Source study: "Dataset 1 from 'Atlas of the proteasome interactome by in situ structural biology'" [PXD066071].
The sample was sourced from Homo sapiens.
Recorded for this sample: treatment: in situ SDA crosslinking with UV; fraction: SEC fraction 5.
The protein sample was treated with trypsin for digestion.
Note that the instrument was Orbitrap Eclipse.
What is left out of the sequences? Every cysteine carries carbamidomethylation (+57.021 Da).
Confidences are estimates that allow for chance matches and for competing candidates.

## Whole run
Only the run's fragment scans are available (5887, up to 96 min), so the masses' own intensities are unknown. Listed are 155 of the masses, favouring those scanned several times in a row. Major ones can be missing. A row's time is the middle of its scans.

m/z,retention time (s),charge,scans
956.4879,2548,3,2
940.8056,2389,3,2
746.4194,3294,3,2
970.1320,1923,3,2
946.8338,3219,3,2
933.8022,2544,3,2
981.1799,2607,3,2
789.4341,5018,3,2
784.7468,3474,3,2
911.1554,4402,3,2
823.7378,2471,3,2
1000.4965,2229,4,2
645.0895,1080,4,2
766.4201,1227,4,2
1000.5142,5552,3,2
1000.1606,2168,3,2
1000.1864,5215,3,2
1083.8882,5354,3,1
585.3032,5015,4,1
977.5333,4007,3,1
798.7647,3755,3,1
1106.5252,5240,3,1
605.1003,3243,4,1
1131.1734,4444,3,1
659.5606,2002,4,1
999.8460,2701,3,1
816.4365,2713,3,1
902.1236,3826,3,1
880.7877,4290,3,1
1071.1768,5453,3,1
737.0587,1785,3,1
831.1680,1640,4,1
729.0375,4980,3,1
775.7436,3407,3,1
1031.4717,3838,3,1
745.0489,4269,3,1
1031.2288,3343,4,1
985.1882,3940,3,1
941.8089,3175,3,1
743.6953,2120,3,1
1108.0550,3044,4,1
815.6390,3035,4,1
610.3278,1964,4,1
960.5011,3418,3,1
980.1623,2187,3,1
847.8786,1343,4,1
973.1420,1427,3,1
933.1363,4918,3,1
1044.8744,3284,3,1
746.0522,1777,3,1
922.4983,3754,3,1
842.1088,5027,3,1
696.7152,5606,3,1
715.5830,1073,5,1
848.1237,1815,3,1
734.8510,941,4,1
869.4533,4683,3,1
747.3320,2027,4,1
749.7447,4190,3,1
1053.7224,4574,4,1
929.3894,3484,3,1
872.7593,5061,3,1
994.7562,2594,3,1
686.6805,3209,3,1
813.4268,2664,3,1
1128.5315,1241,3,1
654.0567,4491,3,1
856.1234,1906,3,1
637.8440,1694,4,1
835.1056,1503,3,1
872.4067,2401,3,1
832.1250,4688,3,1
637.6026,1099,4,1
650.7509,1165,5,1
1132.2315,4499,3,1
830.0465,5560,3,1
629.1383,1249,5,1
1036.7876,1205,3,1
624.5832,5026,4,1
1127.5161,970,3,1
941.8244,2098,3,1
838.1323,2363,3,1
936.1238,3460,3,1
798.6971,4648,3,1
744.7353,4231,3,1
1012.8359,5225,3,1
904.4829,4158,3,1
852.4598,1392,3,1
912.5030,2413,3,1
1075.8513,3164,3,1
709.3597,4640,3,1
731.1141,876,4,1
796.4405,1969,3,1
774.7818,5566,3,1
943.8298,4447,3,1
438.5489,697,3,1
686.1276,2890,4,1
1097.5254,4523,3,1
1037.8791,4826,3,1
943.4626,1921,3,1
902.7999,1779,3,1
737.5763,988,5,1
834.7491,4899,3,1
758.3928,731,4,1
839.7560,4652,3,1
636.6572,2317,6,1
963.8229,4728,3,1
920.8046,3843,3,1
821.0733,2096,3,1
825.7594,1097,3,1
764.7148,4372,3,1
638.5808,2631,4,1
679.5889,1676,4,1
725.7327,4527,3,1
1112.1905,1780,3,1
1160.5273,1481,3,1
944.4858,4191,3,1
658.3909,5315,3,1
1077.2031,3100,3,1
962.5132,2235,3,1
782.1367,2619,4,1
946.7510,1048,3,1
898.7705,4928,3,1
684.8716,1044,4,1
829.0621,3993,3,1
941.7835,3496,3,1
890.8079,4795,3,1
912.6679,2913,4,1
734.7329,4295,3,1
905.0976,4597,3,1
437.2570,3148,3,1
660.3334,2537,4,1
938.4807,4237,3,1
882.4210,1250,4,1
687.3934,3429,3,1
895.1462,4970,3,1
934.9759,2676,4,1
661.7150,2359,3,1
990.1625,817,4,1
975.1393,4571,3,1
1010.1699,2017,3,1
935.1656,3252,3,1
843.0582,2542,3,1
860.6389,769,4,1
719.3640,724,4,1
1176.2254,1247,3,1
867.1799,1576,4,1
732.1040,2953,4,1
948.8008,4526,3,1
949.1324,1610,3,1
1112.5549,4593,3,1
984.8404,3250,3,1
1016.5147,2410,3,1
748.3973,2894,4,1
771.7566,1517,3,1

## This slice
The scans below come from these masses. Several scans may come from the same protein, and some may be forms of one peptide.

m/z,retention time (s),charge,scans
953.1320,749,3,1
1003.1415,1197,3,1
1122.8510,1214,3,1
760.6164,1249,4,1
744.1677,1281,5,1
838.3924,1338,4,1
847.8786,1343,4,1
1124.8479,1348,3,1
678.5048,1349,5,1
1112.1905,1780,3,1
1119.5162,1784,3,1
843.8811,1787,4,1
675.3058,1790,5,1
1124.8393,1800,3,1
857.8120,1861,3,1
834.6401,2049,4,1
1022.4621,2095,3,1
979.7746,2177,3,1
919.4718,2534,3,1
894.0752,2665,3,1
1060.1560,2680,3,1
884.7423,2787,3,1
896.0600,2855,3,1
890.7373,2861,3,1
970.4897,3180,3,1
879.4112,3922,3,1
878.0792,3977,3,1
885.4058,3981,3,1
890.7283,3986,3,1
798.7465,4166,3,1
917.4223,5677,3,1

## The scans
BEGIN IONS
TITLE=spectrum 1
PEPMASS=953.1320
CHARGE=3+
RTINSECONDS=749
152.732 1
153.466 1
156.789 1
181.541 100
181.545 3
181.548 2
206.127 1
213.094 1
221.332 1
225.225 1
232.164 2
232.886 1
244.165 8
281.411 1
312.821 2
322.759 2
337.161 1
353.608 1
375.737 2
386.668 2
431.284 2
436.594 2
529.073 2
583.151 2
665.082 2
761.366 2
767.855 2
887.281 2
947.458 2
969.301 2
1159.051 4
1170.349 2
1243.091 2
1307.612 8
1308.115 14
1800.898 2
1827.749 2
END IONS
Suggested sequence: (+42.01)-AENGESSGPPRPSRGPAAAQGSAAAPAEPK - toss-up
Protein: Ubiquilin-2 (UBQLN2, Q9UHD9), if the peptide is right
Annotated peaks:
- 244.165: y2
- 1159.051: b25 2+
- 1243.091: b27 2+
- 1307.612: b28 2+
- 947.458: precursor-NH3 3+
- 1308.115: b28 2+ isotope

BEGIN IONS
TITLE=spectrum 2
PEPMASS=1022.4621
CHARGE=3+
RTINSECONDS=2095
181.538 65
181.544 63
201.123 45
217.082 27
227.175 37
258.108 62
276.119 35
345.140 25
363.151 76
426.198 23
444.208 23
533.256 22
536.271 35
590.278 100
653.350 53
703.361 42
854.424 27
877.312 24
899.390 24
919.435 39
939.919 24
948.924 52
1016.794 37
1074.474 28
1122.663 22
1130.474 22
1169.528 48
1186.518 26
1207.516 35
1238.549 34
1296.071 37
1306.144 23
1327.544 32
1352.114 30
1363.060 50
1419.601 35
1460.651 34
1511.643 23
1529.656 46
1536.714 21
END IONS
Suggested sequence: EVDPLVYNMSHEDPGNVSYSEIGGLSEQ - very likely
Protein: 26S proteasome regulatory subunit 10B (PSMC6, P62333)
Annotated peaks:
- 276.119: y2
- 363.151: y3
- 533.256: y5
- 590.278: y6
- 703.361: y7
- 919.435: y9
- 1169.528: y11
- 1536.714: y15
- 653.350: b6
- 1529.656: b13
- 899.390: b16 2+
- 948.924: b17 2+
- 1238.549: b22 2+
- 1352.114: b25 2+
- 258.108: y2-H2O
- 345.140: y3-H2O
- 536.271: b5-H2O
- 1511.643: b13-H2O
- 939.919: b17-H2O 2+
- 201.123: a2
- 217.082: SE internal

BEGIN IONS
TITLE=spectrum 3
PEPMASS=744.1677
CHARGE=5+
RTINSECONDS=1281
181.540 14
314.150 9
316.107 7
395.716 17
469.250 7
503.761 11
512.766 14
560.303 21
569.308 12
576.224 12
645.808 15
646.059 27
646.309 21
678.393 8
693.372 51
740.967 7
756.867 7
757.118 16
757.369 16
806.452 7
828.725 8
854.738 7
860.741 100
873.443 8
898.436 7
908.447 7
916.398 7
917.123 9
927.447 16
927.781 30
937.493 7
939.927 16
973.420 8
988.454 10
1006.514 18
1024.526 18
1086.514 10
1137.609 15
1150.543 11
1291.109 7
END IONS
Suggested sequence: YRPLYPFSLPYSDFPRPLPHATQGPAATPYHC - very likely
Protein: Large ribosomal subunit protein uL4m (MRPL4, Q9BYD3)
Annotated peaks:
- 316.107: y2
- 576.224: y4
- 916.398: y8
- 973.420: y9
- 860.741: y23 3+
- 898.436: y24 3+
- 927.447: y25 3+
- 693.372: b5
- 395.716: b6 2+
- 937.493: b7
- 469.250: b7 2+
- 1024.526: b8
- 512.766: b8 2+
- 1137.609: b9
- 569.308: b9 2+
- 1006.514: b8-H2O
- 503.761: b8-H2O 2+
- 560.303: b9-H2O 2+
- 927.781: y25 3+ isotope

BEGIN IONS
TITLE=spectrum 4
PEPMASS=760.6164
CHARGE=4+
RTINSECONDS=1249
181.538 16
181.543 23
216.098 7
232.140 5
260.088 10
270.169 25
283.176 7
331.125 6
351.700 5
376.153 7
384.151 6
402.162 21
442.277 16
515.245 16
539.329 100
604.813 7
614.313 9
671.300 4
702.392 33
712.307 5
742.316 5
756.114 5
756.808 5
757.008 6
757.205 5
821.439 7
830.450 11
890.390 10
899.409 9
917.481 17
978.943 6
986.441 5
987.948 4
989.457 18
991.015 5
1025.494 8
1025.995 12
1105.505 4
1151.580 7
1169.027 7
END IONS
Suggested sequence: SGDAAIVEM(+15.99)VPGKPMCVESFSQYPPLGR picked at isotope +1 - near certain
Protein: Elongation factor 1-alpha 2 (EEF1A2, Q05639)
Annotated peaks:
- 232.140: y2
- 442.277: y4
- 539.329: y5
- 270.169: y5 2+
- 702.392: y6
- 351.700: y6 2+
- 830.450: y7
- 917.481: y8
- 1151.580: y10
- 1025.494: y18 2+
- 260.088: b3
- 331.125: b4
- 402.162: b5
- 515.245: b6
- 614.313: b7
- 890.390: b9
- 989.457: b10
- 987.948: b19 2+
- 1169.027: b22 2+
- 384.151: b5-H2O
- 978.943: b19-H2O 2+
- 756.114: precursor-NH3 4+
- 216.098: SQ internal
- 283.176: PGK internal
- 376.153: VEM(+15.99) internal
- 671.300: PGKPMC internal
- 1025.995: y18 2+ isotope

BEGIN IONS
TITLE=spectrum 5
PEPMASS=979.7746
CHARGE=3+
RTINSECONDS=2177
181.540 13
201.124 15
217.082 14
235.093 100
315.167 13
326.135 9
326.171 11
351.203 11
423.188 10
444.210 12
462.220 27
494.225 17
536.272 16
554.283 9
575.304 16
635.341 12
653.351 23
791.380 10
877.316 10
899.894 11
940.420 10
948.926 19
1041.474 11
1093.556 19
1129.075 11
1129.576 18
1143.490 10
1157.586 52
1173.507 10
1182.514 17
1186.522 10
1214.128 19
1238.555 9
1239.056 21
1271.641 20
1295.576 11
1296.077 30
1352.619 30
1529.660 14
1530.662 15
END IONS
Compared with scan 2, this peptide measures about 128.06 Da lighter. The peaks in common include scan 2's b6, b13, b17 2+ and b22 2+. Moved by the same mass: scan 2's y3 to 235.093 (y2 here), y6 to 462.220 (y5 here), y7 to 575.304 (y6 here), y9 to 791.380 (y8 here), y11 to 1041.474 (y10 here).
Suggested sequence: EVDPLVYNMSHEDPGNVSYSEIGGLSE - very likely
Protein: 26S proteasome regulatory subunit 10B (PSMC6, P62333)
Annotated peaks:
- 235.093: y2
- 462.220: y5
- 575.304: y6
- 791.380: y8
- 1041.474: y10
- 554.283: b5
- 653.351: b6
- 1529.660: b13
- 948.926: b17 2+
- 1238.555: b22 2+
- 1295.576: b24 2+
- 217.082: y2-H2O
- 444.210: y5-H2O
- 326.135: b3-H2O
- 423.188: b4-H2O
- 536.272: b5-H2O
- 635.341: b6-H2O
- 940.420: b17-NH3 2+
- 1173.507: b21-NH3 2+
- 201.124: a2
- 315.167: GGLS internal
- 326.171: DPL internal
- 1239.056: b22 2+ isotope
- 1296.077: b24 2+ isotope
- 1530.662: b13 isotope

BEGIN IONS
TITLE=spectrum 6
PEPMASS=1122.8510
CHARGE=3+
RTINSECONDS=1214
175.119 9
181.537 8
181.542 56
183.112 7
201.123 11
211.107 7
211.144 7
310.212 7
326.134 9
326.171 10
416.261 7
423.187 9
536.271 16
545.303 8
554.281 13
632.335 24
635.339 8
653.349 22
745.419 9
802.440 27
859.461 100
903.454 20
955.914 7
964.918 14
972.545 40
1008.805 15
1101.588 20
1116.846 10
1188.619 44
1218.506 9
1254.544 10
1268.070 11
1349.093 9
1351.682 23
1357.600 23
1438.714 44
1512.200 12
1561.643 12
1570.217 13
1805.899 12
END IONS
Suggested sequence: EVDPLVYNM(+31.99)SHEDPGNVSYSEIGGLSEQIR - likely
Protein: 26S proteasome regulatory subunit 10B (PSMC6, P62333), if the peptide is right
Annotated peaks:
- 175.119: y1
- 416.261: y3
- 545.303: y4
- 632.335: y5
- 745.419: y6
- 802.440: y7
- 859.461: y8
- 972.545: y9
- 1101.588: y10
- 1188.619: y11
- 1351.682: y12
- 1438.714: y13
- 1805.899: y17
- 903.454: y17 2+
- 1357.600: y24 2+
- 1512.200: y27 2+
- 554.281: b5
- 653.349: b6
- 1561.643: b13
- 964.918: b17 2+
- 1254.544: b22 2+
- 1349.093: y24-NH3 2+
- 211.107: b2-H2O
- 326.134: b3-H2O
- 423.187: b4-H2O
- 536.271: b5-H2O
- 635.339: b6-H2O
- 955.914: b17-H2O 2+
- 201.123: a2
- 1116.846: precursor-H2O 3+
- 211.144: PL internal
- 310.212: PLV internal
- 326.171: DPL internal

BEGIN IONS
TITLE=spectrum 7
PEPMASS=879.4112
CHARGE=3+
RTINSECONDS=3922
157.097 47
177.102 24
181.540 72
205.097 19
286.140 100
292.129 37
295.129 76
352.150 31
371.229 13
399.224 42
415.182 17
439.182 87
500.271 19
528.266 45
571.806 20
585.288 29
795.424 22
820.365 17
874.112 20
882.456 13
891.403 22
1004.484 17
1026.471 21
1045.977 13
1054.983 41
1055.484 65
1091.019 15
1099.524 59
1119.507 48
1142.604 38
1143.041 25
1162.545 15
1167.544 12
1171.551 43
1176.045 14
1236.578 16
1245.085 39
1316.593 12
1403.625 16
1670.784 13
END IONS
Suggested sequence: GVEIEGPLSTETNW(+3.99)DIAHMISGFE - likely
Protein: Proteasome subunit beta type-4 (PSMB4, P28070), if the peptide is right
Annotated peaks:
- 295.129: y2
- 352.150: y3
- 439.182: y4
- 820.365: y7
- 891.403: y8
- 1004.484: y9
- 1119.507: y10
- 1026.471: y18 2+
- 1054.983: y19 2+
- 1176.045: y21 2+
- 157.097: b2
- 286.140: b3
- 399.224: b4
- 528.266: b5
- 585.288: b6
- 795.424: b8
- 882.456: b9
- 1099.524: b20 2+
- 1143.041: b21 2+
- 1171.551: b22 2+
- 1245.085: b23 2+
- 1045.977: y19-H2O 2+
- 1091.019: b20-NH3 2+
- 1162.545: b22-H2O 2+
- 1236.578: b23-NH3 2+
- 371.229: a4
- 500.271: a5
- 177.102: GF-CO internal
- 205.097: GF internal
- 292.129: SGF internal
- 1055.484: y19 2+ isotope

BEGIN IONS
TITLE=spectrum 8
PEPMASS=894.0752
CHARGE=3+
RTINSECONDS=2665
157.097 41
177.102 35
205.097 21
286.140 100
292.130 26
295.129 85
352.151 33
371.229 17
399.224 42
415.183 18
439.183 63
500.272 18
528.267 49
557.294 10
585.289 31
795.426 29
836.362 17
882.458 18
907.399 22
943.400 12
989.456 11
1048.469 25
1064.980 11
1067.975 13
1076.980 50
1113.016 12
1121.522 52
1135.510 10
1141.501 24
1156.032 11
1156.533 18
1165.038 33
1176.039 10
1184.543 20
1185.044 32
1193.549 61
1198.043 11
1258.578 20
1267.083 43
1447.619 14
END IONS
Suggested sequence: GVEIEGPLSTETNW(+31.99)DIAHM(+15.99)ISGFE - likely
Protein: Proteasome subunit beta type-4 (PSMB4, P28070), if the peptide is right
Annotated peaks:
- 295.129: y2
- 352.151: y3
- 439.183: y4
- 836.362: y7
- 907.399: y8
- 1135.510: y10
- 943.400: y16 2+
- 1048.469: y18 2+
- 1076.980: y19 2+
- 1141.501: y20 2+
- 1198.043: y21 2+
- 157.097: b2
- 286.140: b3
- 399.224: b4
- 528.267: b5
- 585.289: b6
- 795.426: b8
- 882.458: b9
- 1064.980: b19 2+
- 1121.522: b20 2+
- 1165.038: b21 2+
- 1193.549: b22 2+
- 1267.083: b23 2+
- 1067.975: y19-H2O 2+
- 1113.016: b20-NH3 2+
- 1156.032: b21-H2O 2+
- 1156.533: b21-NH3 2+
- 1184.543: b22-H2O 2+
- 1185.044: b22-NH3 2+
- 1258.578: b23-NH3 2+
- 371.229: a4
- 500.272: a5
- 557.294: a6
- 177.102: GF-CO internal
- 205.097: GF internal
- 292.130: SGF internal

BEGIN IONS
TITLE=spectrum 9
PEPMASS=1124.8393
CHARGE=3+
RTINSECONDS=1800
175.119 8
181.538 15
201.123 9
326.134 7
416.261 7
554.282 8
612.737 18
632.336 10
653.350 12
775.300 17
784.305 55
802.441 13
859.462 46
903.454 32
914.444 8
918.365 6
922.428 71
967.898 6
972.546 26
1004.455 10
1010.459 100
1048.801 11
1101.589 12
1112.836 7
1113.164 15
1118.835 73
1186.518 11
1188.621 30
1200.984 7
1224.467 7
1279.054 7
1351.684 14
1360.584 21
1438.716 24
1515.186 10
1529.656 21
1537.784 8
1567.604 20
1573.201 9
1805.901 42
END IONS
Suggested sequence: EVDPLVYNMSHEDPGNVSYSEIGGLSEQIR plus a calcium ion in place of two protons (+37.947 Da), site not determined - very likely
Protein: 26S proteasome regulatory subunit 10B (PSMC6, P62333)
Annotated peaks:
- 175.119: y1
- 416.261: y3
- 632.336: y5
- 802.441: y7
- 859.462: y8
- 972.546: y9
- 1101.589: y10
- 1188.621: y11
- 1351.684: y12
- 1438.716: y13
- 1537.784: y14
- 1805.901: y17
- 903.454: y17 2+
- 1279.054: y23 2+
- 1360.584: y24 2+
- 1515.186: y27 2+
- 1010.459: y27 3+
- 1048.801: y28 3+
- 554.282: b5
- 653.350: b6
- 1567.604: b13
- 784.305: b13 2+
- 918.365: b16 2+
- 967.898: b17 2+
- 1200.984: b21 2+
- 326.134: b3-H2O
- 775.300: b13-H2O 2+
- 201.123: a2
- 1118.835: precursor-H2O 3+

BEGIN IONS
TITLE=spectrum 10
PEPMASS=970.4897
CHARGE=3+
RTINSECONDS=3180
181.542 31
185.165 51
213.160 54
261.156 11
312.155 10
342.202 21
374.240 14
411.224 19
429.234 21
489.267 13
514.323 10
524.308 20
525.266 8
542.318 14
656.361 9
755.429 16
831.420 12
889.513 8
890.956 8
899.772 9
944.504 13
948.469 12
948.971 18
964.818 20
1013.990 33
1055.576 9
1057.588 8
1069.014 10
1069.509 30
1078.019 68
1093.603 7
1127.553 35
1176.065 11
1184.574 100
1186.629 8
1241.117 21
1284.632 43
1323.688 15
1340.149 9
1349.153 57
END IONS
Suggested sequence: VLESINVQMDENTLHEILNEVDLNK - near certain
Protein: Glycerol-3-phosphate dehydrogenase, mitochondrial (GPD2, P43304)
Annotated peaks:
- 261.156: y2
- 374.240: y3
- 489.267: y4
- 831.420: y7
- 944.504: y8
- 1057.588: y9
- 1186.629: y10
- 1323.688: y11
- 890.956: y15 2+
- 948.469: y16 2+
- 1013.990: y17 2+
- 1078.019: y18 2+
- 1127.553: y19 2+
- 1184.574: y20 2+
- 1241.117: y21 2+
- 1284.632: y22 2+
- 1349.153: y23 2+
- 899.772: y23 3+
- 213.160: b2
- 342.202: b3
- 429.234: b4
- 542.318: b5
- 656.361: b6
- 755.429: b7
- 1069.014: y18-H2O 2+
- 1069.509: y18-NH3 2+
- 1176.065: y20-NH3 2+
- 1340.149: y23-H2O 2+
- 411.224: b4-H2O
- 524.308: b5-H2O
- 185.165: a2
- 514.323: a5
- 964.818: precursor-NH3 3+
- 948.971: y16 2+ isotope

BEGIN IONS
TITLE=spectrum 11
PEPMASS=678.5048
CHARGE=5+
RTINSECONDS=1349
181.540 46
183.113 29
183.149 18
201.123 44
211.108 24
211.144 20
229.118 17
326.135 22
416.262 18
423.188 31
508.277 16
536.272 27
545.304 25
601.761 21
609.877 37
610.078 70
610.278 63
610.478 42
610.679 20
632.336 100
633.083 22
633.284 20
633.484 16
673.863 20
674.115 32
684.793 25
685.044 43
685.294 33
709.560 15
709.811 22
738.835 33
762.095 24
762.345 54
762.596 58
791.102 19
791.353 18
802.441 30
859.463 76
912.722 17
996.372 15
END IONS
Suggested sequence: EVDPLVYNM(+15.99)SHEDPGNVSYSEIGGLSEQIR and a calcium ion in place of two protons (+37.947 Da), position not fixed by the fragments - long shot; EVDPLVYNMSHEDP(+15.99)GNVSYSEIGGLSEQIR with a calcium ion in place of two protons (+37.947 Da); the site is not settled - long shot
The fragments leave the site open.
Protein: 26S proteasome regulatory subunit 10B (PSMC6, P62333), if the peptide is right
Annotated peaks under the best match:
- 416.262: y3
- 545.304: y4
- 632.336: y5
- 802.441: y7
- 859.463: y8
- 738.835: y13 2+
- 912.722: y24 3+
- 609.877: y27 5+
- 229.118: b2
- 211.108: b2-H2O
- 326.135: b3-H2O
- 423.188: b4-H2O
- 536.272: b5-H2O
- 201.123: a2
- 610.078: y27 5+ isotope
- 610.278: y27 5+ 2nd isotope
- 610.478: y27 5+ 3rd isotope

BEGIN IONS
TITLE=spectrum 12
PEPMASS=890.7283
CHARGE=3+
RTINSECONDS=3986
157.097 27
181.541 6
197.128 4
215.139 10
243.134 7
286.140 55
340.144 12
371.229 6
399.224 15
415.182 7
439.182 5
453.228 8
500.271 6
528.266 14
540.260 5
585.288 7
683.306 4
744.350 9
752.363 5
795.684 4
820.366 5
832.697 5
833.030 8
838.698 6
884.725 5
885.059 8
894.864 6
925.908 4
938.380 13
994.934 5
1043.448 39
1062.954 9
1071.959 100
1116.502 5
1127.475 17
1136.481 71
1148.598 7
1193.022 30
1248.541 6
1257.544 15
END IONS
Suggested sequence: GVEIEGPLSTETNWDIAHMISGFE + a calcium ion in place of two protons (+37.947 Da) (site open) - toss-up
Protein: Proteasome subunit beta type-4 (PSMB4, P28070), if the peptide is right
Annotated peaks:
- 439.182: y4
- 683.306: y6
- 820.366: y7
- 894.864: y15 2+
- 938.380: y16 2+
- 1043.448: y18 2+
- 1071.959: y19 2+
- 1136.481: y20 2+
- 1193.022: y21 2+
- 795.684: y21 3+
- 1257.544: y22 2+
- 838.698: y22 3+
- 157.097: b2
- 286.140: b3
- 399.224: b4
- 528.266: b5
- 585.288: b6
- 1116.502: b20 2+
- 1062.954: y19-H2O 2+
- 1127.475: y20-H2O 2+
- 1248.541: y22-H2O 2+
- 371.229: a4
- 500.271: a5
- 884.725: precursor-H2O 3+
- 885.059: precursor-NH3 3+
- 215.139: EI-CO internal
- 243.134: EI internal
- 340.144: AHM internal
- 453.228: IAHM internal

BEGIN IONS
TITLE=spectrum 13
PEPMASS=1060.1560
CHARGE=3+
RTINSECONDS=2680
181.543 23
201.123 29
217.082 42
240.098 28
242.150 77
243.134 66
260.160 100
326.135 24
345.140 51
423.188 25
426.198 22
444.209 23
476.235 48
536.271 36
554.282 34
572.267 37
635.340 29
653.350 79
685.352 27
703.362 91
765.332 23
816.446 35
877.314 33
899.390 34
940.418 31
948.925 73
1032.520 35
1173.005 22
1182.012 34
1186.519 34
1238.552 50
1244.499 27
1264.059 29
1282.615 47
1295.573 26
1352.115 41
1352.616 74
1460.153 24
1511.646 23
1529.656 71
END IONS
Against scan 2, this peptide measures about 113.08 Da heavier. The peaks in common include that scan's b6, b13, b16 2+, b17 2+, b22 2+ and b25 2+. Shifted by that mass: that scan's y3 to 476.235 (y4 here), y6 to 703.362 (y7 here), y7 to 816.446 (y8 here), y9 to 1032.520 (y10 here), y11 to 1282.615 (y12 here).
Suggested sequence: EVDPLVYNMSHEDPGNVSYSEIGGLSEQI - very likely
Protein: 26S proteasome regulatory subunit 10B (PSMC6, P62333)
Annotated peaks:
- 260.160: y2
- 476.235: y4
- 703.362: y7
- 816.446: y8
- 1032.520: y10
- 1282.615: y12
- 554.282: b5
- 653.350: b6
- 1529.656: b13
- 765.332: b13 2+
- 899.390: b16 2+
- 948.925: b17 2+
- 1182.012: b21 2+
- 1238.552: b22 2+
- 1295.573: b24 2+
- 1352.115: b25 2+
- 1460.153: b27 2+
- 242.150: y2-H2O
- 243.134: y2-NH3
- 685.352: y7-H2O
- 326.135: b3-H2O
- 423.188: b4-H2O
- 536.271: b5-H2O
- 635.340: b6-H2O
- 1511.646: b13-H2O
- 940.418: b17-NH3 2+
- 1173.005: b21-H2O 2+
- 201.123: a2
- 217.082: SE internal
- 345.140: SEQ internal
- 1352.616: b25 2+ isotope

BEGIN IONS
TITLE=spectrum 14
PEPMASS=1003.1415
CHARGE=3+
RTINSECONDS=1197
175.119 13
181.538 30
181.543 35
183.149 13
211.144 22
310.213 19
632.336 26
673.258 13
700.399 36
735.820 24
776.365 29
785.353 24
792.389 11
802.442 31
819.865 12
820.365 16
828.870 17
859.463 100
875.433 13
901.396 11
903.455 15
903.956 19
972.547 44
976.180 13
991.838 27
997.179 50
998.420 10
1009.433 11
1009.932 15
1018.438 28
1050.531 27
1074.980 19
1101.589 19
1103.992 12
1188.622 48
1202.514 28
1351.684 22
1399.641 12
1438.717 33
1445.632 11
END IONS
Against scan 9, this peptide measures about 365.09 Da lighter. Recurring here: scan 9's y7, y8, y9, y10, y11, y12, y13 and y17 2+. Moved by the same mass, divided by the ion's charge: scan 9's b13 to 1202.514 (b10 here), b16 2+ to 735.820 (b13 2+ here), b17 2+ to 785.353 (b14 2+ here), b21 2+ to 1018.438 (b18 2+ here).
Suggested sequence: PLVYNM(+15.99)SHEDPGNVSYSEIGGLSEQIR - near certain
Protein: 26S proteasome regulatory subunit 10B (PSMC6, P62333)
Annotated peaks:
- 175.119: y1
- 632.336: y5
- 802.442: y7
- 859.463: y8
- 972.547: y9
- 1101.589: y10
- 1188.622: y11
- 1351.684: y12
- 1438.717: y13
- 903.455: y17 2+
- 211.144: b2
- 310.213: b3
- 1202.514: b10
- 735.820: b13 2+
- 785.353: b14 2+
- 828.870: b15 2+
- 1018.438: b18 2+
- 1074.980: b19 2+
- 819.865: b15-H2O 2+
- 901.396: b16-H2O 2+
- 1009.433: b18-H2O 2+
- 1009.932: b18-NH3 2+
- 183.149: a2
- 820.365: b15-H2O 2+ isotope
- 903.956: y17 2+ isotope

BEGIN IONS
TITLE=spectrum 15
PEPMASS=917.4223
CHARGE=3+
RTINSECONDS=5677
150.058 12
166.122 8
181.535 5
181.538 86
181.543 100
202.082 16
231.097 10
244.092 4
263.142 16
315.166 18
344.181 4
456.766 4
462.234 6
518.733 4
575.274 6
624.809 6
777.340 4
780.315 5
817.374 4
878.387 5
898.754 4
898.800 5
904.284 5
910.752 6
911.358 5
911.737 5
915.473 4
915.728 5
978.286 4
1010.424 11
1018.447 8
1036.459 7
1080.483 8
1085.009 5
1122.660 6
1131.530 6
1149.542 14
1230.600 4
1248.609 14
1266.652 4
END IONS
Suggested sequence: SNLFEDATSALVTGQSYENMVTEIM - very likely
Protein: UV excision repair protein RAD23 homolog B (RAD23B, P54727)
Annotated peaks:
- 150.058: y1
- 263.142: y2
- 202.082: b2
- 315.166: b3
- 462.234: b4
- 777.340: b7
- 878.387: b8
- 1036.459: b10
- 1149.542: b11
- 1248.609: b12
- 1018.447: b10-H2O
- 1131.530: b11-H2O
- 1230.600: b12-H2O
- 344.181: TEI internal

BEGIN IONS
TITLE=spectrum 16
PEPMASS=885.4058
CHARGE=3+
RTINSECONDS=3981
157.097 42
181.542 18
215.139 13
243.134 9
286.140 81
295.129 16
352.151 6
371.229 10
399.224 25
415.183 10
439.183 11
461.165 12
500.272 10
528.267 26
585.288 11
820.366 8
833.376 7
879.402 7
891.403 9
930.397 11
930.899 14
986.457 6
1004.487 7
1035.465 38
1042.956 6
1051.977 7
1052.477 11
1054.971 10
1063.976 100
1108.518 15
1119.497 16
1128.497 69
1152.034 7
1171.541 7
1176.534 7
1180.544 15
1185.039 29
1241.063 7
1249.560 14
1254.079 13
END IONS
Suggested sequence: GVEIEGPLSTETNWDIAHMISGFE with a sodium ion in place of a proton (+21.982 Da) (unlocalised) - very likely
Protein: Proteasome subunit beta type-4 (PSMB4, P28070)
Annotated peaks:
- 295.129: y2
- 352.151: y3
- 439.183: y4
- 820.366: y7
- 891.403: y8
- 1004.487: y9
- 930.397: y16 2+
- 1035.465: y18 2+
- 1063.976: y19 2+
- 1128.497: y20 2+
- 1185.039: y21 2+
- 1249.560: y22 2+
- 833.376: y22 3+
- 157.097: b2
- 286.140: b3
- 399.224: b4
- 528.267: b5
- 585.288: b6
- 986.457: b18 2+
- 1051.977: b19 2+
- 1108.518: b20 2+
- 1152.034: b21 2+
- 1180.544: b22 2+
- 1254.079: b23 2+
- 1054.971: y19-H2O 2+
- 1176.534: y21-NH3 2+
- 1171.541: b22-H2O 2+
- 371.229: a4
- 500.272: a5
- 879.402: precursor-H2O 3+
- 215.139: EI-CO internal
- 243.134: EI internal
- 930.899: y16 2+ isotope
- 1052.477: b19 2+ isotope

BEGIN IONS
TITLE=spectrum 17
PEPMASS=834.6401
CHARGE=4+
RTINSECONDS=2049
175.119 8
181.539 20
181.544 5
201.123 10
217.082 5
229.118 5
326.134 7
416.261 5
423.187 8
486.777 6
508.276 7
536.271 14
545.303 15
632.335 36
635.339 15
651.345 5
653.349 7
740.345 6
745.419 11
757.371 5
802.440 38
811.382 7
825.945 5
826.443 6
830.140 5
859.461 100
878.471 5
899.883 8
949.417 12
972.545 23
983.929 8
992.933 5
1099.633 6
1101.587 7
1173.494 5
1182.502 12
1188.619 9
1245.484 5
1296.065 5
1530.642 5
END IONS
Relative to scan 9, the neutral mass is about 36.96 Da lighter. Shared peaks include that scan's y1, y3, y5, y7, y8, y9, y10 and y11. Shifted by that mass, divided by the ion's charge: that scan's b13 to 1530.642, b16 2+ to 899.883, b17 2+ to 949.417, b21 2+ to 1182.502.
Suggested sequence: EVDPLVYN(+0.98)MSHEDPGNVSYSEIGGLSEQIR - likely; EVDPLVYNMSHEDPGN(+0.98)VSYSEIGGLSEQIR - long shot
The fragments leave the site open.
Protein: 26S proteasome regulatory subunit 10B (PSMC6, P62333)
Annotated peaks under the best match:
- 175.119: y1
- 416.261: y3
- 545.303: y4
- 632.335: y5
- 745.419: y6
- 802.440: y7
- 859.461: y8
- 972.545: y9
- 486.777: y9 2+
- 1101.587: y10
- 1188.619: y11
- 229.118: b2
- 653.349: b6
- 1530.642: b13
- 899.883: b16 2+
- 949.417: b17 2+
- 992.933: b18 2+
- 1182.502: b21 2+
- 1296.065: b24 2+
- 326.134: b3-H2O
- 423.187: b4-H2O
- 536.271: b5-H2O
- 635.339: b6-H2O
- 983.929: b18-H2O 2+
- 1173.494: b21-H2O 2+
- 201.123: a2
- 830.140: precursor-H2O 4+
- 217.082: SE internal

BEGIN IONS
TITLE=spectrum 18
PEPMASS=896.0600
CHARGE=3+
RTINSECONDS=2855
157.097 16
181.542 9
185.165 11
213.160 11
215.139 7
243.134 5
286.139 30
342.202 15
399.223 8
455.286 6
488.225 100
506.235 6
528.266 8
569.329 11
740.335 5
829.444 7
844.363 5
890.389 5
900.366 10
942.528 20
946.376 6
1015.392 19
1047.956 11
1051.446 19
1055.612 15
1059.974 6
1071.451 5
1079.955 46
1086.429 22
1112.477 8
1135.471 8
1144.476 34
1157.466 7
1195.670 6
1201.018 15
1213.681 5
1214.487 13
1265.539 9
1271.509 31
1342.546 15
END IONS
Suggested sequence: GVEIEGPLSTETNW(+15.99)DIAHMISGFE with a calcium ion in place of two protons (+37.947 Da) (unlocalised) - long shot; GVEIEGPLSTETNWDIAHM(+15.99)ISGFE plus a calcium ion in place of two protons (+37.947 Da), site not determined - long shot
The fragments leave the site open.
Protein: Proteasome subunit beta type-4 (PSMB4, P28070), if the peptide is right
Annotated peaks under the best match:
- 1157.466: y10
- 946.376: y16 2+
- 1051.446: y18 2+
- 1079.955: y19 2+
- 1144.476: y20 2+
- 1201.018: y21 2+
- 1265.539: y22 2+
- 157.097: b2
- 286.139: b3
- 399.223: b4
- 528.266: b5
- 1071.451: y19-NH3 2+
- 1135.471: y20-H2O 2+
- 890.389: precursor-NH3 3+
- 342.202: VEI internal

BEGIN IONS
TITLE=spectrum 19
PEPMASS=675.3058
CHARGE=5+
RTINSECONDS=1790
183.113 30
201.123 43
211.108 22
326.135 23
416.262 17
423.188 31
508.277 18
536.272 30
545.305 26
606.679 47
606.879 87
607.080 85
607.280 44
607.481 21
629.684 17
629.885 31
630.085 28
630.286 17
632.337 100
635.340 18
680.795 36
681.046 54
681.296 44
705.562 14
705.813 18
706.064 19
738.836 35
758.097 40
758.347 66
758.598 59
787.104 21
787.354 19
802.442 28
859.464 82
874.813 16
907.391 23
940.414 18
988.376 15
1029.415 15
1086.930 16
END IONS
Suggested sequence: EVDPLVYNMSHEDPGNVSYSEIGGLSEQIR with a calcium ion in place of two protons (+37.947 Da); the site is not settled - toss-up
Protein: 26S proteasome regulatory subunit 10B (PSMC6, P62333), if the peptide is right
Annotated peaks:
- 416.262: y3
- 545.305: y4
- 632.337: y5
- 802.442: y7
- 859.464: y8
- 738.836: y13 2+
- 907.391: y24 3+
- 940.414: y25 3+
- 606.679: y27 5+
- 629.684: y28 5+
- 211.108: b2-H2O
- 326.135: b3-H2O
- 423.188: b4-H2O
- 536.272: b5-H2O
- 635.340: b6-H2O
- 201.123: a2
- 606.879: y27 5+ isotope
- 607.080: y27 5+ 2nd isotope
- 607.280: y27 5+ 3rd isotope
- 629.885: y28 5+ isotope
- 630.085: y28 5+ 2nd isotope
- 630.286: y28 5+ 3rd isotope

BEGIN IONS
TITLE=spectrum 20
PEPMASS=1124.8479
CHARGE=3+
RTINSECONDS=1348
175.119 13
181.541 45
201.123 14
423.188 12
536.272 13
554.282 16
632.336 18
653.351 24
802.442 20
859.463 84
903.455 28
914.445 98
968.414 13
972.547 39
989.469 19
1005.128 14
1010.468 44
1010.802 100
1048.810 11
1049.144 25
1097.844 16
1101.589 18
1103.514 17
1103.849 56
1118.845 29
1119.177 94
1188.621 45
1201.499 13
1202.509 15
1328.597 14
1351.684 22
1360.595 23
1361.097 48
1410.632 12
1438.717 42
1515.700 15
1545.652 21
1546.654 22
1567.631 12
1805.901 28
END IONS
Suggested sequence: EVDPLVYNM(+15.99)SHEDPGNVSYSEIGGLSEQIR with a sodium ion in place of a proton (+21.982 Da); the site is not settled - toss-up
Protein: 26S proteasome regulatory subunit 10B (PSMC6, P62333), if the peptide is right
Annotated peaks:
- 175.119: y1
- 632.336: y5
- 802.442: y7
- 859.463: y8
- 972.547: y9
- 1101.589: y10
- 1188.621: y11
- 1351.684: y12
- 1438.717: y13
- 1805.901: y17
- 903.455: y17 2+
- 1360.595: y24 2+
- 1010.468: y27 3+
- 1048.810: y28 3+
- 554.282: b5
- 653.351: b6
- 1567.631: b13
- 1328.597: y24-CH4SO 2+
- 423.188: b4-H2O
- 536.272: b5-H2O
- 201.123: a2
- 1103.514: precursor-CH4SO 3+
- 1118.845: precursor-H2O 3+
- 1119.177: precursor-NH3 3+
- 1010.802: y27 3+ isotope
- 1049.144: y28 3+ isotope
- 1103.849: precursor-CH4SO 3+ isotope
- 1361.097: y24 2+ isotope

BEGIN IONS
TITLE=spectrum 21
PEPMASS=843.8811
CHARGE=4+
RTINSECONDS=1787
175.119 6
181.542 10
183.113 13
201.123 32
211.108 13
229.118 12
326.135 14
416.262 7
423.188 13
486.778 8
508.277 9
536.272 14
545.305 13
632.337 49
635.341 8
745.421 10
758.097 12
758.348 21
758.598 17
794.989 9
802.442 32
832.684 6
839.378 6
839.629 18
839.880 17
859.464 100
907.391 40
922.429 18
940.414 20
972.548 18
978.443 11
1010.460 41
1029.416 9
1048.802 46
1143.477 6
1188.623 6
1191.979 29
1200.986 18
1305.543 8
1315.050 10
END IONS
Suggested sequence: EVDPLVYNMSHEDPGNVSYSEIGGLSEQIR with a calcium ion in place of two protons (+37.947 Da) (unlocalised) - toss-up
Protein: 26S proteasome regulatory subunit 10B (PSMC6, P62333), if the peptide is right
Annotated peaks:
- 175.119: y1
- 416.262: y3
- 545.305: y4
- 632.337: y5
- 745.421: y6
- 802.442: y7
- 859.464: y8
- 972.548: y9
- 486.778: y9 2+
- 1188.623: y11
- 907.391: y24 3+
- 940.414: y25 3+
- 1010.460: y27 3+
- 758.097: y27 4+
- 1048.802: y28 3+
- 229.118: b2
- 1200.986: b21 2+
- 211.108: b2-H2O
- 326.135: b3-H2O
- 423.188: b4-H2O
- 536.272: b5-H2O
- 635.341: b6-H2O
- 1191.979: b21-H2O 2+
- 1305.543: b24-H2O 2+
- 201.123: a2
- 839.378: precursor-H2O 4+
- 839.629: precursor-NH3 4+
- 758.348: y27 4+ isotope
- 758.598: y27 4+ 2nd isotope
- 839.880: precursor-NH3 4+ isotope

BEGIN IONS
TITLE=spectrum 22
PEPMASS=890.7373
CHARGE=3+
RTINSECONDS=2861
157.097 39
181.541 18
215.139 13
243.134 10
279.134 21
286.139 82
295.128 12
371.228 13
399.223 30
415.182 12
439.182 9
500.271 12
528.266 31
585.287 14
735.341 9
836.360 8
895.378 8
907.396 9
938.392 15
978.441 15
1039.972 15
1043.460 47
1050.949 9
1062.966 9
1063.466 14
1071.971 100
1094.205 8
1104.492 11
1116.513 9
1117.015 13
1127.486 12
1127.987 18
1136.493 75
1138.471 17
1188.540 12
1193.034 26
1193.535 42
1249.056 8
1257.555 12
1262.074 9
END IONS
Suggested sequence: GVEIEGPLSTETNWDIAHM(+15.99)ISGFE with a sodium ion in place of a proton (+21.982 Da); the site is not settled - toss-up
Protein: Proteasome subunit beta type-4 (PSMB4, P28070), if the peptide is right
Annotated peaks:
- 295.128: y2
- 439.182: y4
- 836.360: y7
- 907.396: y8
- 938.392: y16 2+
- 1043.460: y18 2+
- 1071.971: y19 2+
- 1136.493: y20 2+
- 1193.034: y21 2+
- 1257.555: y22 2+
- 157.097: b2
- 286.139: b3
- 399.223: b4
- 528.266: b5
- 585.287: b6
- 1116.513: b20 2+
- 1188.540: b22 2+
- 1262.074: b23 2+
- 1039.972: y19-CH4SO 2+
- 1062.966: y19-H2O 2+
- 1063.466: y19-NH3 2+
- 1104.492: y20-CH4SO 2+
- 1127.486: y20-H2O 2+
- 1127.987: y20-NH3 2+
- 371.228: a4
- 500.271: a5
- 215.139: EI-CO internal
- 243.134: EI internal
- 1117.015: b20 2+ isotope
- 1193.535: y21 2+ isotope

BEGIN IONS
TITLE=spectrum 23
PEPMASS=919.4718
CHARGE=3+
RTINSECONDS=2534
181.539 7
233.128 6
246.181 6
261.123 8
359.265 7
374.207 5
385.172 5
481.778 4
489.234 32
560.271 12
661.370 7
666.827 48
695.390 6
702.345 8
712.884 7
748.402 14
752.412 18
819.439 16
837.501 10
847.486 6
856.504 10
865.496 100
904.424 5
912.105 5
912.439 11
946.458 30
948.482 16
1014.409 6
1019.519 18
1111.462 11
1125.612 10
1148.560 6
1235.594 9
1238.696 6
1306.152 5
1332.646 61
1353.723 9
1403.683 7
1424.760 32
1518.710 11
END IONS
Suggested sequence: HLLSLMGIPYLDAPSEAEASCAALVK - near certain
Protein: Flap endonuclease 1 (FEN1, P39748)
Annotated peaks:
- 246.181: y2
- 359.265: y3
- 661.370: y6
- 748.402: y7
- 819.439: y8
- 948.482: y9
- 1019.519: y10
- 1148.560: y11
- 1235.594: y12
- 1332.646: y13
- 666.827: y13 2+
- 1403.683: y14
- 702.345: y14 2+
- 1518.710: y15
- 946.458: y18 2+
- 695.390: b6
- 752.412: b7
- 865.496: b8
- 481.778: b9 2+
- 1125.612: b10
- 1238.696: b11
- 1353.723: b12
- 1424.760: b13
- 712.884: b13 2+
- 847.486: b8-H2O
- 837.501: a8
- 233.128: PY-CO internal
- 261.123: PY internal
- 374.207: IPY internal
- 385.172: APSE internal
- 489.234: PYLD internal
- 560.271: PYLDA internal

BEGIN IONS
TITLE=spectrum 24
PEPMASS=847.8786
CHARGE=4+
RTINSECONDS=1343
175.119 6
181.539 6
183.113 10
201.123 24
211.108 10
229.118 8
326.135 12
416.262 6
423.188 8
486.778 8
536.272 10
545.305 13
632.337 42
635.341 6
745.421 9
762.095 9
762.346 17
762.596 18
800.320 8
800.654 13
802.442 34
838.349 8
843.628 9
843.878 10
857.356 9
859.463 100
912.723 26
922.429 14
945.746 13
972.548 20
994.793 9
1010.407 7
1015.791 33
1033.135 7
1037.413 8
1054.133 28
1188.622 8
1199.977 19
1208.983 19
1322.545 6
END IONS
Suggested sequence: EVDPLVYNM(+15.99)SHEDPGNVSYSEIGGLSEQIR, carrying a calcium ion in place of two protons (+37.947 Da) at an undetermined site - long shot; EVDPLVYNMSHEDP(+15.99)GNVSYSEIGGLSEQIR with a calcium ion in place of two protons (+37.947 Da); the site is not settled - long shot
The fragments leave the site open.
Protein: 26S proteasome regulatory subunit 10B (PSMC6, P62333), if the peptide is right
Annotated peaks under the best match:
- 175.119: y1
- 416.262: y3
- 545.305: y4
- 632.337: y5
- 745.421: y6
- 802.442: y7
- 859.463: y8
- 972.548: y9
- 486.778: y9 2+
- 1188.622: y11
- 912.723: y24 3+
- 945.746: y25 3+
- 1015.791: y27 3+
- 762.095: y27 4+
- 1054.133: y28 3+
- 229.118: b2
- 1208.983: b21 2+
- 1322.545: b24 2+
- 211.108: b2-H2O
- 326.135: b3-H2O
- 423.188: b4-H2O
- 536.272: b5-H2O
- 635.341: b6-H2O
- 1010.407: b18-H2O 2+
- 1199.977: b21-H2O 2+
- 201.123: a2
- 843.628: precursor-NH3 4+
- 762.346: y27 4+ isotope
- 762.596: y27 4+ 2nd isotope
- 843.878: precursor-NH3 4+ isotope

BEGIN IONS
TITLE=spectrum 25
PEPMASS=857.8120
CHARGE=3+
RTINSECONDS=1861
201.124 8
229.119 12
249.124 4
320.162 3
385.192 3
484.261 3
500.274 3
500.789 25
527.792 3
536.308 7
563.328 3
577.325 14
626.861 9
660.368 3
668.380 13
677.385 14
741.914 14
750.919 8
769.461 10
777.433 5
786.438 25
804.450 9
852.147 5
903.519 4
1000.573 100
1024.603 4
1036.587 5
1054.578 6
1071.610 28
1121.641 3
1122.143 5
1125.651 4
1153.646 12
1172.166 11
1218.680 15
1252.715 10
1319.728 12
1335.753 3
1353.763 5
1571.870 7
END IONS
Suggested sequence: VETGILRPGMVVTFAPVNITTEVK - near certain
Protein: Elongation factor 1-alpha 2 (EEF1A2, Q05639)
Annotated peaks:
- 577.325: y5
- 804.450: y7
- 903.519: y8
- 1000.573: y9
- 500.789: y9 2+
- 1071.610: y10
- 536.308: y10 2+
- 1218.680: y11
- 1319.728: y12
- 660.368: y12 2+
- 1036.587: y19 2+
- 1121.641: y21 2+
- 1172.166: y22 2+
- 229.119: b2
- 500.274: b5
- 769.461: b7
- 1054.578: b10
- 527.792: b10 2+
- 1153.646: b11
- 1252.715: b12
- 626.861: b12 2+
- 1353.763: b13
- 677.385: b13 2+
- 750.919: b14 2+
- 1571.870: b15
- 786.438: b15 2+
- 1335.753: b13-H2O
- 668.380: b13-H2O 2+
- 741.914: b14-H2O 2+
- 777.433: b15-H2O 2+
- 201.124: a2
- 1125.651: a11
- 852.147: precursor-NH3 3+
- 249.124: TF internal
- 320.162: TFA internal
- 385.192: PGMV internal
- 484.261: PGMVV internal
- 1122.143: y21 2+ isotope

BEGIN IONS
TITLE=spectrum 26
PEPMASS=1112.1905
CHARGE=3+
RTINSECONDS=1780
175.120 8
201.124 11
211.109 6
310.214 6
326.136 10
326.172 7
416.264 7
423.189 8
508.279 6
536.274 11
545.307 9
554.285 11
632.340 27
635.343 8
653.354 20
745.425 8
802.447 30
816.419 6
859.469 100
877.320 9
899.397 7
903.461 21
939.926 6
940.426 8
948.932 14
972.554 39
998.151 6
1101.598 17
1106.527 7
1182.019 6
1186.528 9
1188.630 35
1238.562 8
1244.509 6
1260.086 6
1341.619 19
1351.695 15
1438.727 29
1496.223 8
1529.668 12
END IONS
Against scan 9, this peptide measures about 37.95 Da lighter. Shared peaks include that scan's y7, y8, y9, y10, y11, y12, y13 and y17 2+. Shifted by that mass, divided by the ion's charge: that scan's b13 to 1529.668, b16 2+ to 899.397, b17 2+ to 948.932, b21 2+ to 1182.019, y23 2+ to 1260.086.
Suggested sequence: EVDPLVYNMSHEDPGNVSYSEIGGLSEQIR - near certain
Protein: 26S proteasome regulatory subunit 10B (PSMC6, P62333)
Annotated peaks:
- 175.120: y1
- 416.264: y3
- 545.307: y4
- 632.340: y5
- 745.425: y6
- 802.447: y7
- 859.469: y8
- 972.554: y9
- 1101.598: y10
- 1188.630: y11
- 1351.695: y12
- 1438.727: y13
- 903.461: y17 2+
- 1260.086: y23 2+
- 1341.619: y24 2+
- 1496.223: y27 2+
- 554.285: b5
- 653.354: b6
- 816.419: b7
- 1529.668: b13
- 899.397: b16 2+
- 948.932: b17 2+
- 1182.019: b21 2+
- 1238.562: b22 2+
- 211.109: b2-H2O
- 326.136: b3-H2O
- 423.189: b4-H2O
- 536.274: b5-H2O
- 635.343: b6-H2O
- 939.926: b17-H2O 2+
- 940.426: b17-NH3 2+
- 201.124: a2
- 1106.527: precursor-NH3 3+
- 310.214: PLV internal
- 326.172: DPL internal

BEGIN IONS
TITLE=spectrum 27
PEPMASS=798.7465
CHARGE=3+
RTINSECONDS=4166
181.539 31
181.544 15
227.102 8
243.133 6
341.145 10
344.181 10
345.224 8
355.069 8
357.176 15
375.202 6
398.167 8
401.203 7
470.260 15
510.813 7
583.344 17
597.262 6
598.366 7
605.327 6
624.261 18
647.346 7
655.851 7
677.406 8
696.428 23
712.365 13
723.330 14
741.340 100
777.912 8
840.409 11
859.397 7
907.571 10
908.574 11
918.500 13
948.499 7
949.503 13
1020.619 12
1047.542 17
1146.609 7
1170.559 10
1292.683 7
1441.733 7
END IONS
Suggested sequence: LDQILLN(+0.98)GNNITMLVPGGEGPEV - likely; LDQILLNGN(+0.98)NITMLVPGGEGPEV - long shot; LDQILLNGNN(+0.98)ITMLVPGGEGPEV - long shot
The fragments leave the site open.
Protein: U6 snRNA-associated Sm-like protein LSm5 (LSM5, Q9Y4Y9)
Annotated peaks under the best match:
- 344.181: y3
- 401.203: y4
- 741.340: y8
- 840.409: y9
- 357.176: b3
- 470.260: b4
- 583.344: b5
- 696.428: b6
- 1441.733: b13
- 723.330: y8-H2O
- 1292.683: b12-H2O
- 227.102: PE internal
- 341.145: PGGE internal
- 398.167: PGGEG internal

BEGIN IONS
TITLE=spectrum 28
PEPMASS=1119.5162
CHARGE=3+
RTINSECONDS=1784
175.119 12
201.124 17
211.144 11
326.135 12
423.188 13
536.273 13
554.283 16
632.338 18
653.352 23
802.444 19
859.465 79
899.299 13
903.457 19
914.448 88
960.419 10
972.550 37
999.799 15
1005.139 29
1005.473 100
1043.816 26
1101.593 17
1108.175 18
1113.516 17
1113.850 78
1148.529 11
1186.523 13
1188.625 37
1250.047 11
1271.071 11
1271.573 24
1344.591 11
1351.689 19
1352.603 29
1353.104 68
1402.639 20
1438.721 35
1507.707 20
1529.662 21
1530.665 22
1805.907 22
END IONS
Suggested sequence: EVDPLVYNMSHEDPGNVSYSEIGGLSEQIR + a sodium ion in place of a proton (+21.982 Da) (site open) - toss-up
Protein: 26S proteasome regulatory subunit 10B (PSMC6, P62333), if the peptide is right
Annotated peaks:
- 175.119: y1
- 632.338: y5
- 802.444: y7
- 859.465: y8
- 972.550: y9
- 1101.593: y10
- 1188.625: y11
- 1351.689: y12
- 1438.721: y13
- 1805.907: y17
- 903.457: y17 2+
- 1271.071: y23 2+
- 1352.603: y24 2+
- 1005.139: y27 3+
- 554.283: b5
- 653.352: b6
- 1148.529: b10
- 326.135: b3-H2O
- 423.188: b4-H2O
- 536.273: b5-H2O
- 201.124: a2
- 1113.516: precursor-H2O 3+
- 1113.850: precursor-NH3 3+
- 211.144: PL internal
- 1005.473: y27 3+ isotope
- 1271.573: y23 2+ isotope
- 1353.104: y24 2+ isotope

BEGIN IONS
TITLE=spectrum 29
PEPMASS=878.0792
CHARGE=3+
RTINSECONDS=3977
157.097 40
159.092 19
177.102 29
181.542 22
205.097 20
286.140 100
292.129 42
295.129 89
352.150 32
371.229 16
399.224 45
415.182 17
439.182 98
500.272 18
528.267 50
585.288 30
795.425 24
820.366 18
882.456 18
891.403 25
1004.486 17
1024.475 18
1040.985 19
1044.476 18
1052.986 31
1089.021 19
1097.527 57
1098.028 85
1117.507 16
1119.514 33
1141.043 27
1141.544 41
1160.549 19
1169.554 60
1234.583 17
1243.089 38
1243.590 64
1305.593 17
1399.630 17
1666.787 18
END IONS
Against scan 16, this peptide measures about 21.98 Da lighter. The peaks in common include scan 16's b5, b6, y2, y3, y4, y7, y8 and y9. Shifted by that mass, divided by the ion's charge: that scan's b19 2+ to 1040.985, b20 2+ to 1097.527, b21 2+ to 1141.043, b22 2+ to 1169.554, b23 2+ to 1243.089.
Suggested sequence: GVEIEGPLSTETNWDIAHMISGFE - near certain
Protein: Proteasome subunit beta type-4 (PSMB4, P28070)
Annotated peaks:
- 295.129: y2
- 352.150: y3
- 439.182: y4
- 820.366: y7
- 891.403: y8
- 1004.486: y9
- 1119.514: y10
- 1305.593: y11
- 1024.475: y18 2+
- 1052.986: y19 2+
- 1117.507: y20 2+
- 157.097: b2
- 286.140: b3
- 399.224: b4
- 528.267: b5
- 585.288: b6
- 795.425: b8
- 882.456: b9
- 1040.985: b19 2+
- 1097.527: b20 2+
- 1141.043: b21 2+
- 1169.554: b22 2+
- 1243.089: b23 2+
- 1044.476: y19-NH3 2+
- 1089.021: b20-NH3 2+
- 1160.549: b22-H2O 2+
- 1234.583: b23-NH3 2+
- 371.229: a4
- 500.272: a5
- 177.102: GF-CO internal
- 205.097: GF internal
- 292.129: SGF internal
- 159.092: imm. W
- 1098.028: b20 2+ isotope
- 1141.544: b21 2+ isotope
- 1243.590: b23 2+ isotope

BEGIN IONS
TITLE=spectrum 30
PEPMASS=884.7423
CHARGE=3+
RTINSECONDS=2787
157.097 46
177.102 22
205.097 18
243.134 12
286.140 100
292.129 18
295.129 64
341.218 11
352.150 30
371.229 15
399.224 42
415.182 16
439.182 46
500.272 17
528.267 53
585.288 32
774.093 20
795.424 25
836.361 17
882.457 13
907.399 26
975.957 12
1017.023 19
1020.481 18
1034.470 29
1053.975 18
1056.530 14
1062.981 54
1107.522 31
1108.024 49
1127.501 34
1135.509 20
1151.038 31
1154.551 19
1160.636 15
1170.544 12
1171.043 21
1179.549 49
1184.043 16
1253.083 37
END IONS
Relative to scan 29, the neutral mass is about 19.99 Da heavier. The peaks in common include that scan's b4, b5, b6, b8, b9, y2, y3 and y4. Moved by the same mass, divided by the ion's charge: scan 29's b20 2+ to 1107.522, b21 2+ to 1151.038, b22 2+ to 1179.549, b23 2+ to 1253.083, y18 2+ to 1034.470.
Suggested sequence: GVEIEGPLSTETNW(+3.99)DIAHM(+15.99)ISGFE - likely
Protein: Proteasome subunit beta type-4 (PSMB4, P28070), if the peptide is right
Annotated peaks:
- 295.129: y2
- 352.150: y3
- 439.182: y4
- 836.361: y7
- 907.399: y8
- 1020.481: y9
- 1135.509: y10
- 1034.470: y18 2+
- 1062.981: y19 2+
- 1127.501: y20 2+
- 1184.043: y21 2+
- 157.097: b2
- 286.140: b3
- 399.224: b4
- 528.267: b5
- 585.288: b6
- 795.424: b8
- 882.457: b9
- 1107.522: b20 2+
- 1151.038: b21 2+
- 1179.549: b22 2+
- 1253.083: b23 2+
- 1053.975: y19-H2O 2+
- 1170.544: b22-H2O 2+
- 1171.043: b22-NH3 2+
- 371.229: a4
- 500.272: a5
- 177.102: GF-CO internal
- 205.097: GF internal
- 243.134: EI internal
- 292.129: SGF internal
- 1108.024: b20 2+ isotope

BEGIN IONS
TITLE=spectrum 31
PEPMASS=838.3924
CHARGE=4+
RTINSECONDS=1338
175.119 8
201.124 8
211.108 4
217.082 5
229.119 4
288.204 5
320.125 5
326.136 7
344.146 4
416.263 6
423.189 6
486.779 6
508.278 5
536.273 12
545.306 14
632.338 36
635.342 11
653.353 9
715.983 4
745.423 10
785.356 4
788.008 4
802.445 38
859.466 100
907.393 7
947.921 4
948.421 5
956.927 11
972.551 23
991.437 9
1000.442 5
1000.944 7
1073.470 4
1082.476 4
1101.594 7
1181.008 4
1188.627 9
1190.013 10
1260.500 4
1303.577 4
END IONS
Against scan 26, this peptide measures about 15.99 Da heavier. Recurring here: scan 26's y4, y5, y6, y7, y8, y9, y10 and y11. Moved by the same mass, divided by the ion's charge: scan 26's b16 2+ to 907.393, b17 2+ to 956.927, b21 2+ to 1190.013.
Suggested sequence: EVDPLVYNM(+15.99)SHEDPGNVSYSEIGGLSEQIR - near certain
Protein: 26S proteasome regulatory subunit 10B (PSMC6, P62333)
Annotated peaks:
- 175.119: y1
- 288.204: y2
- 416.263: y3
- 545.306: y4
- 632.338: y5
- 745.423: y6
- 802.445: y7
- 859.466: y8
- 972.551: y9
- 486.779: y9 2+
- 1101.594: y10
- 1188.627: y11
- 229.119: b2
- 344.146: b3
- 653.353: b6
- 907.393: b16 2+
- 956.927: b17 2+
- 1000.442: b18 2+
- 1190.013: b21 2+
- 1303.577: b24 2+
- 211.108: b2-H2O
- 326.136: b3-H2O
- 423.189: b4-H2O
- 536.273: b5-H2O
- 635.342: b6-H2O
- 947.921: b17-H2O 2+
- 948.421: b17-NH3 2+
- 991.437: b18-H2O 2+
- 1073.470: b19-NH3 2+
- 1181.008: b21-H2O 2+
- 201.124: a2
- 217.082: SE internal
- 1000.944: b18 2+ isotope

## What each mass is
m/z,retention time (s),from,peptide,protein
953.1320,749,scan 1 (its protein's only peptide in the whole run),(+42.01)-AENGESSGPPRPSRGPAAAQGSAAAPAEPK (uncertain),"UBQLN2, if the peptide is right (rests on one peptide)"
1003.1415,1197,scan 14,PLVYNM(+15.99)SHEDPGNVSYSEIGGLSEQIR,PSMC6
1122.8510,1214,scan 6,EVDPLVYNM(+31.99)SHEDPGNVSYSEIGGLSEQIR (uncertain),"PSMC6, if the peptide is right"
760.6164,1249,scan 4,SGDAAIVEM(+15.99)VPGKPMCVESFSQYPPLGR picked at isotope +1,EEF1A2
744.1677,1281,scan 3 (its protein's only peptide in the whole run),YRPLYPFSLPYSDFPRPLPHATQGPAATPYHC,MRPL4 (rests on one peptide)
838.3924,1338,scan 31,EVDPLVYNM(+15.99)SHEDPGNVSYSEIGGLSEQIR,PSMC6
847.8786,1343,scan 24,"EVDPLVYNM(+15.99)SHEDPGNVSYSEIGGLSEQIR, carrying a calcium ion in place of two protons (+37.947 Da) at an undetermined site (only a guess)","PSMC6, if the peptide is right"
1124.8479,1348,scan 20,"EVDPLVYNM(+15.99)SHEDPGNVSYSEIGGLSEQIR and a sodium ion in place of a proton (+21.982 Da), position not fixed by the fragments (only a guess)","PSMC6, if the peptide is right"
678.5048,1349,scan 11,"EVDPLVYNM(+15.99)SHEDPGNVSYSEIGGLSEQIR plus a calcium ion in place of two protons (+37.947 Da), site not determined (only a guess)","PSMC6, if the peptide is right"
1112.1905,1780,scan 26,EVDPLVYNMSHEDPGNVSYSEIGGLSEQIR,PSMC6
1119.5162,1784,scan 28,"EVDPLVYNMSHEDPGNVSYSEIGGLSEQIR plus a sodium ion in place of a proton (+21.982 Da), site not determined (only a guess)","PSMC6, if the peptide is right"
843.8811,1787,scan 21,EVDPLVYNMSHEDPGNVSYSEIGGLSEQIR with a calcium ion in place of two protons (+37.947 Da); the site is not settled (only a guess),"PSMC6, if the peptide is right"
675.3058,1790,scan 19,EVDPLVYNMSHEDPGNVSYSEIGGLSEQIR with a calcium ion in place of two protons (+37.947 Da) (unlocalised) (only a guess),"PSMC6, if the peptide is right"
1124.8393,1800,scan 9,EVDPLVYNMSHEDPGNVSYSEIGGLSEQIR + a calcium ion in place of two protons (+37.947 Da) (site open),PSMC6
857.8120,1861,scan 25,VETGILRPGMVVTFAPVNITTEVK,EEF1A2
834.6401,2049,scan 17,EVDPLVYN(+0.98)MSHEDPGNVSYSEIGGLSEQIR (site uncertain),PSMC6
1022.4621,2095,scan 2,EVDPLVYNMSHEDPGNVSYSEIGGLSEQ,PSMC6
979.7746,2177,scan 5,EVDPLVYNMSHEDPGNVSYSEIGGLSE,PSMC6
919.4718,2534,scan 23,HLLSLMGIPYLDAPSEAEASCAALVK,FEN1
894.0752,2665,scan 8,GVEIEGPLSTETNW(+31.99)DIAHM(+15.99)ISGFE (uncertain),"PSMB4, if the peptide is right"
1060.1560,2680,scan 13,EVDPLVYNMSHEDPGNVSYSEIGGLSEQI,PSMC6
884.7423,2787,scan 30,GVEIEGPLSTETNW(+3.99)DIAHM(+15.99)ISGFE (uncertain),"PSMB4, if the peptide is right"
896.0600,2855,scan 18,"GVEIEGPLSTETNW(+15.99)DIAHMISGFE and a calcium ion in place of two protons (+37.947 Da), position not fixed by the fragments (only a guess)","PSMB4, if the peptide is right"
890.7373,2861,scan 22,"GVEIEGPLSTETNWDIAHM(+15.99)ISGFE and a sodium ion in place of a proton (+21.982 Da), position not fixed by the fragments (only a guess)","PSMB4, if the peptide is right"
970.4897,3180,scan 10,VLESINVQMDENTLHEILNEVDLNK,GPD2
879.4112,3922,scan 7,GVEIEGPLSTETNW(+3.99)DIAHMISGFE (uncertain),"PSMB4, if the peptide is right"
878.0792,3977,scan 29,GVEIEGPLSTETNWDIAHMISGFE,PSMB4
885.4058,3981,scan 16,GVEIEGPLSTETNWDIAHMISGFE + a sodium ion in place of a proton (+21.982 Da) (site open),PSMB4
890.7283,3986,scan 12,GVEIEGPLSTETNWDIAHMISGFE with a calcium ion in place of two protons (+37.947 Da); the site is not settled (only a guess),"PSMB4, if the peptide is right"
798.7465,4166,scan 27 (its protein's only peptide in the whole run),LDQILLN(+0.98)GNNITMLVPGGEGPEV (site uncertain),LSM5 (rests on one peptide)
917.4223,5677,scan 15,SNLFEDATSALVTGQSYENMVTEIM,RAD23B

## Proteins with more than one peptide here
- Scans 2, 5, 9, 13, 14, 17, 26 and 31: 5 peptides of 26S proteasome regulatory subunit 10B (PSMC6, P62333). These scans cover residues 114-143 of its 389 residues. Scans 6, 11, 19, 20, 21, 24 and 28 may belong here too.
- Scans 4 and 25: 2 peptides of Elongation factor 1-alpha 2 (EEF1A2, Q05639). These scans cover residues 267-290 and 396-423 of its 463 residues.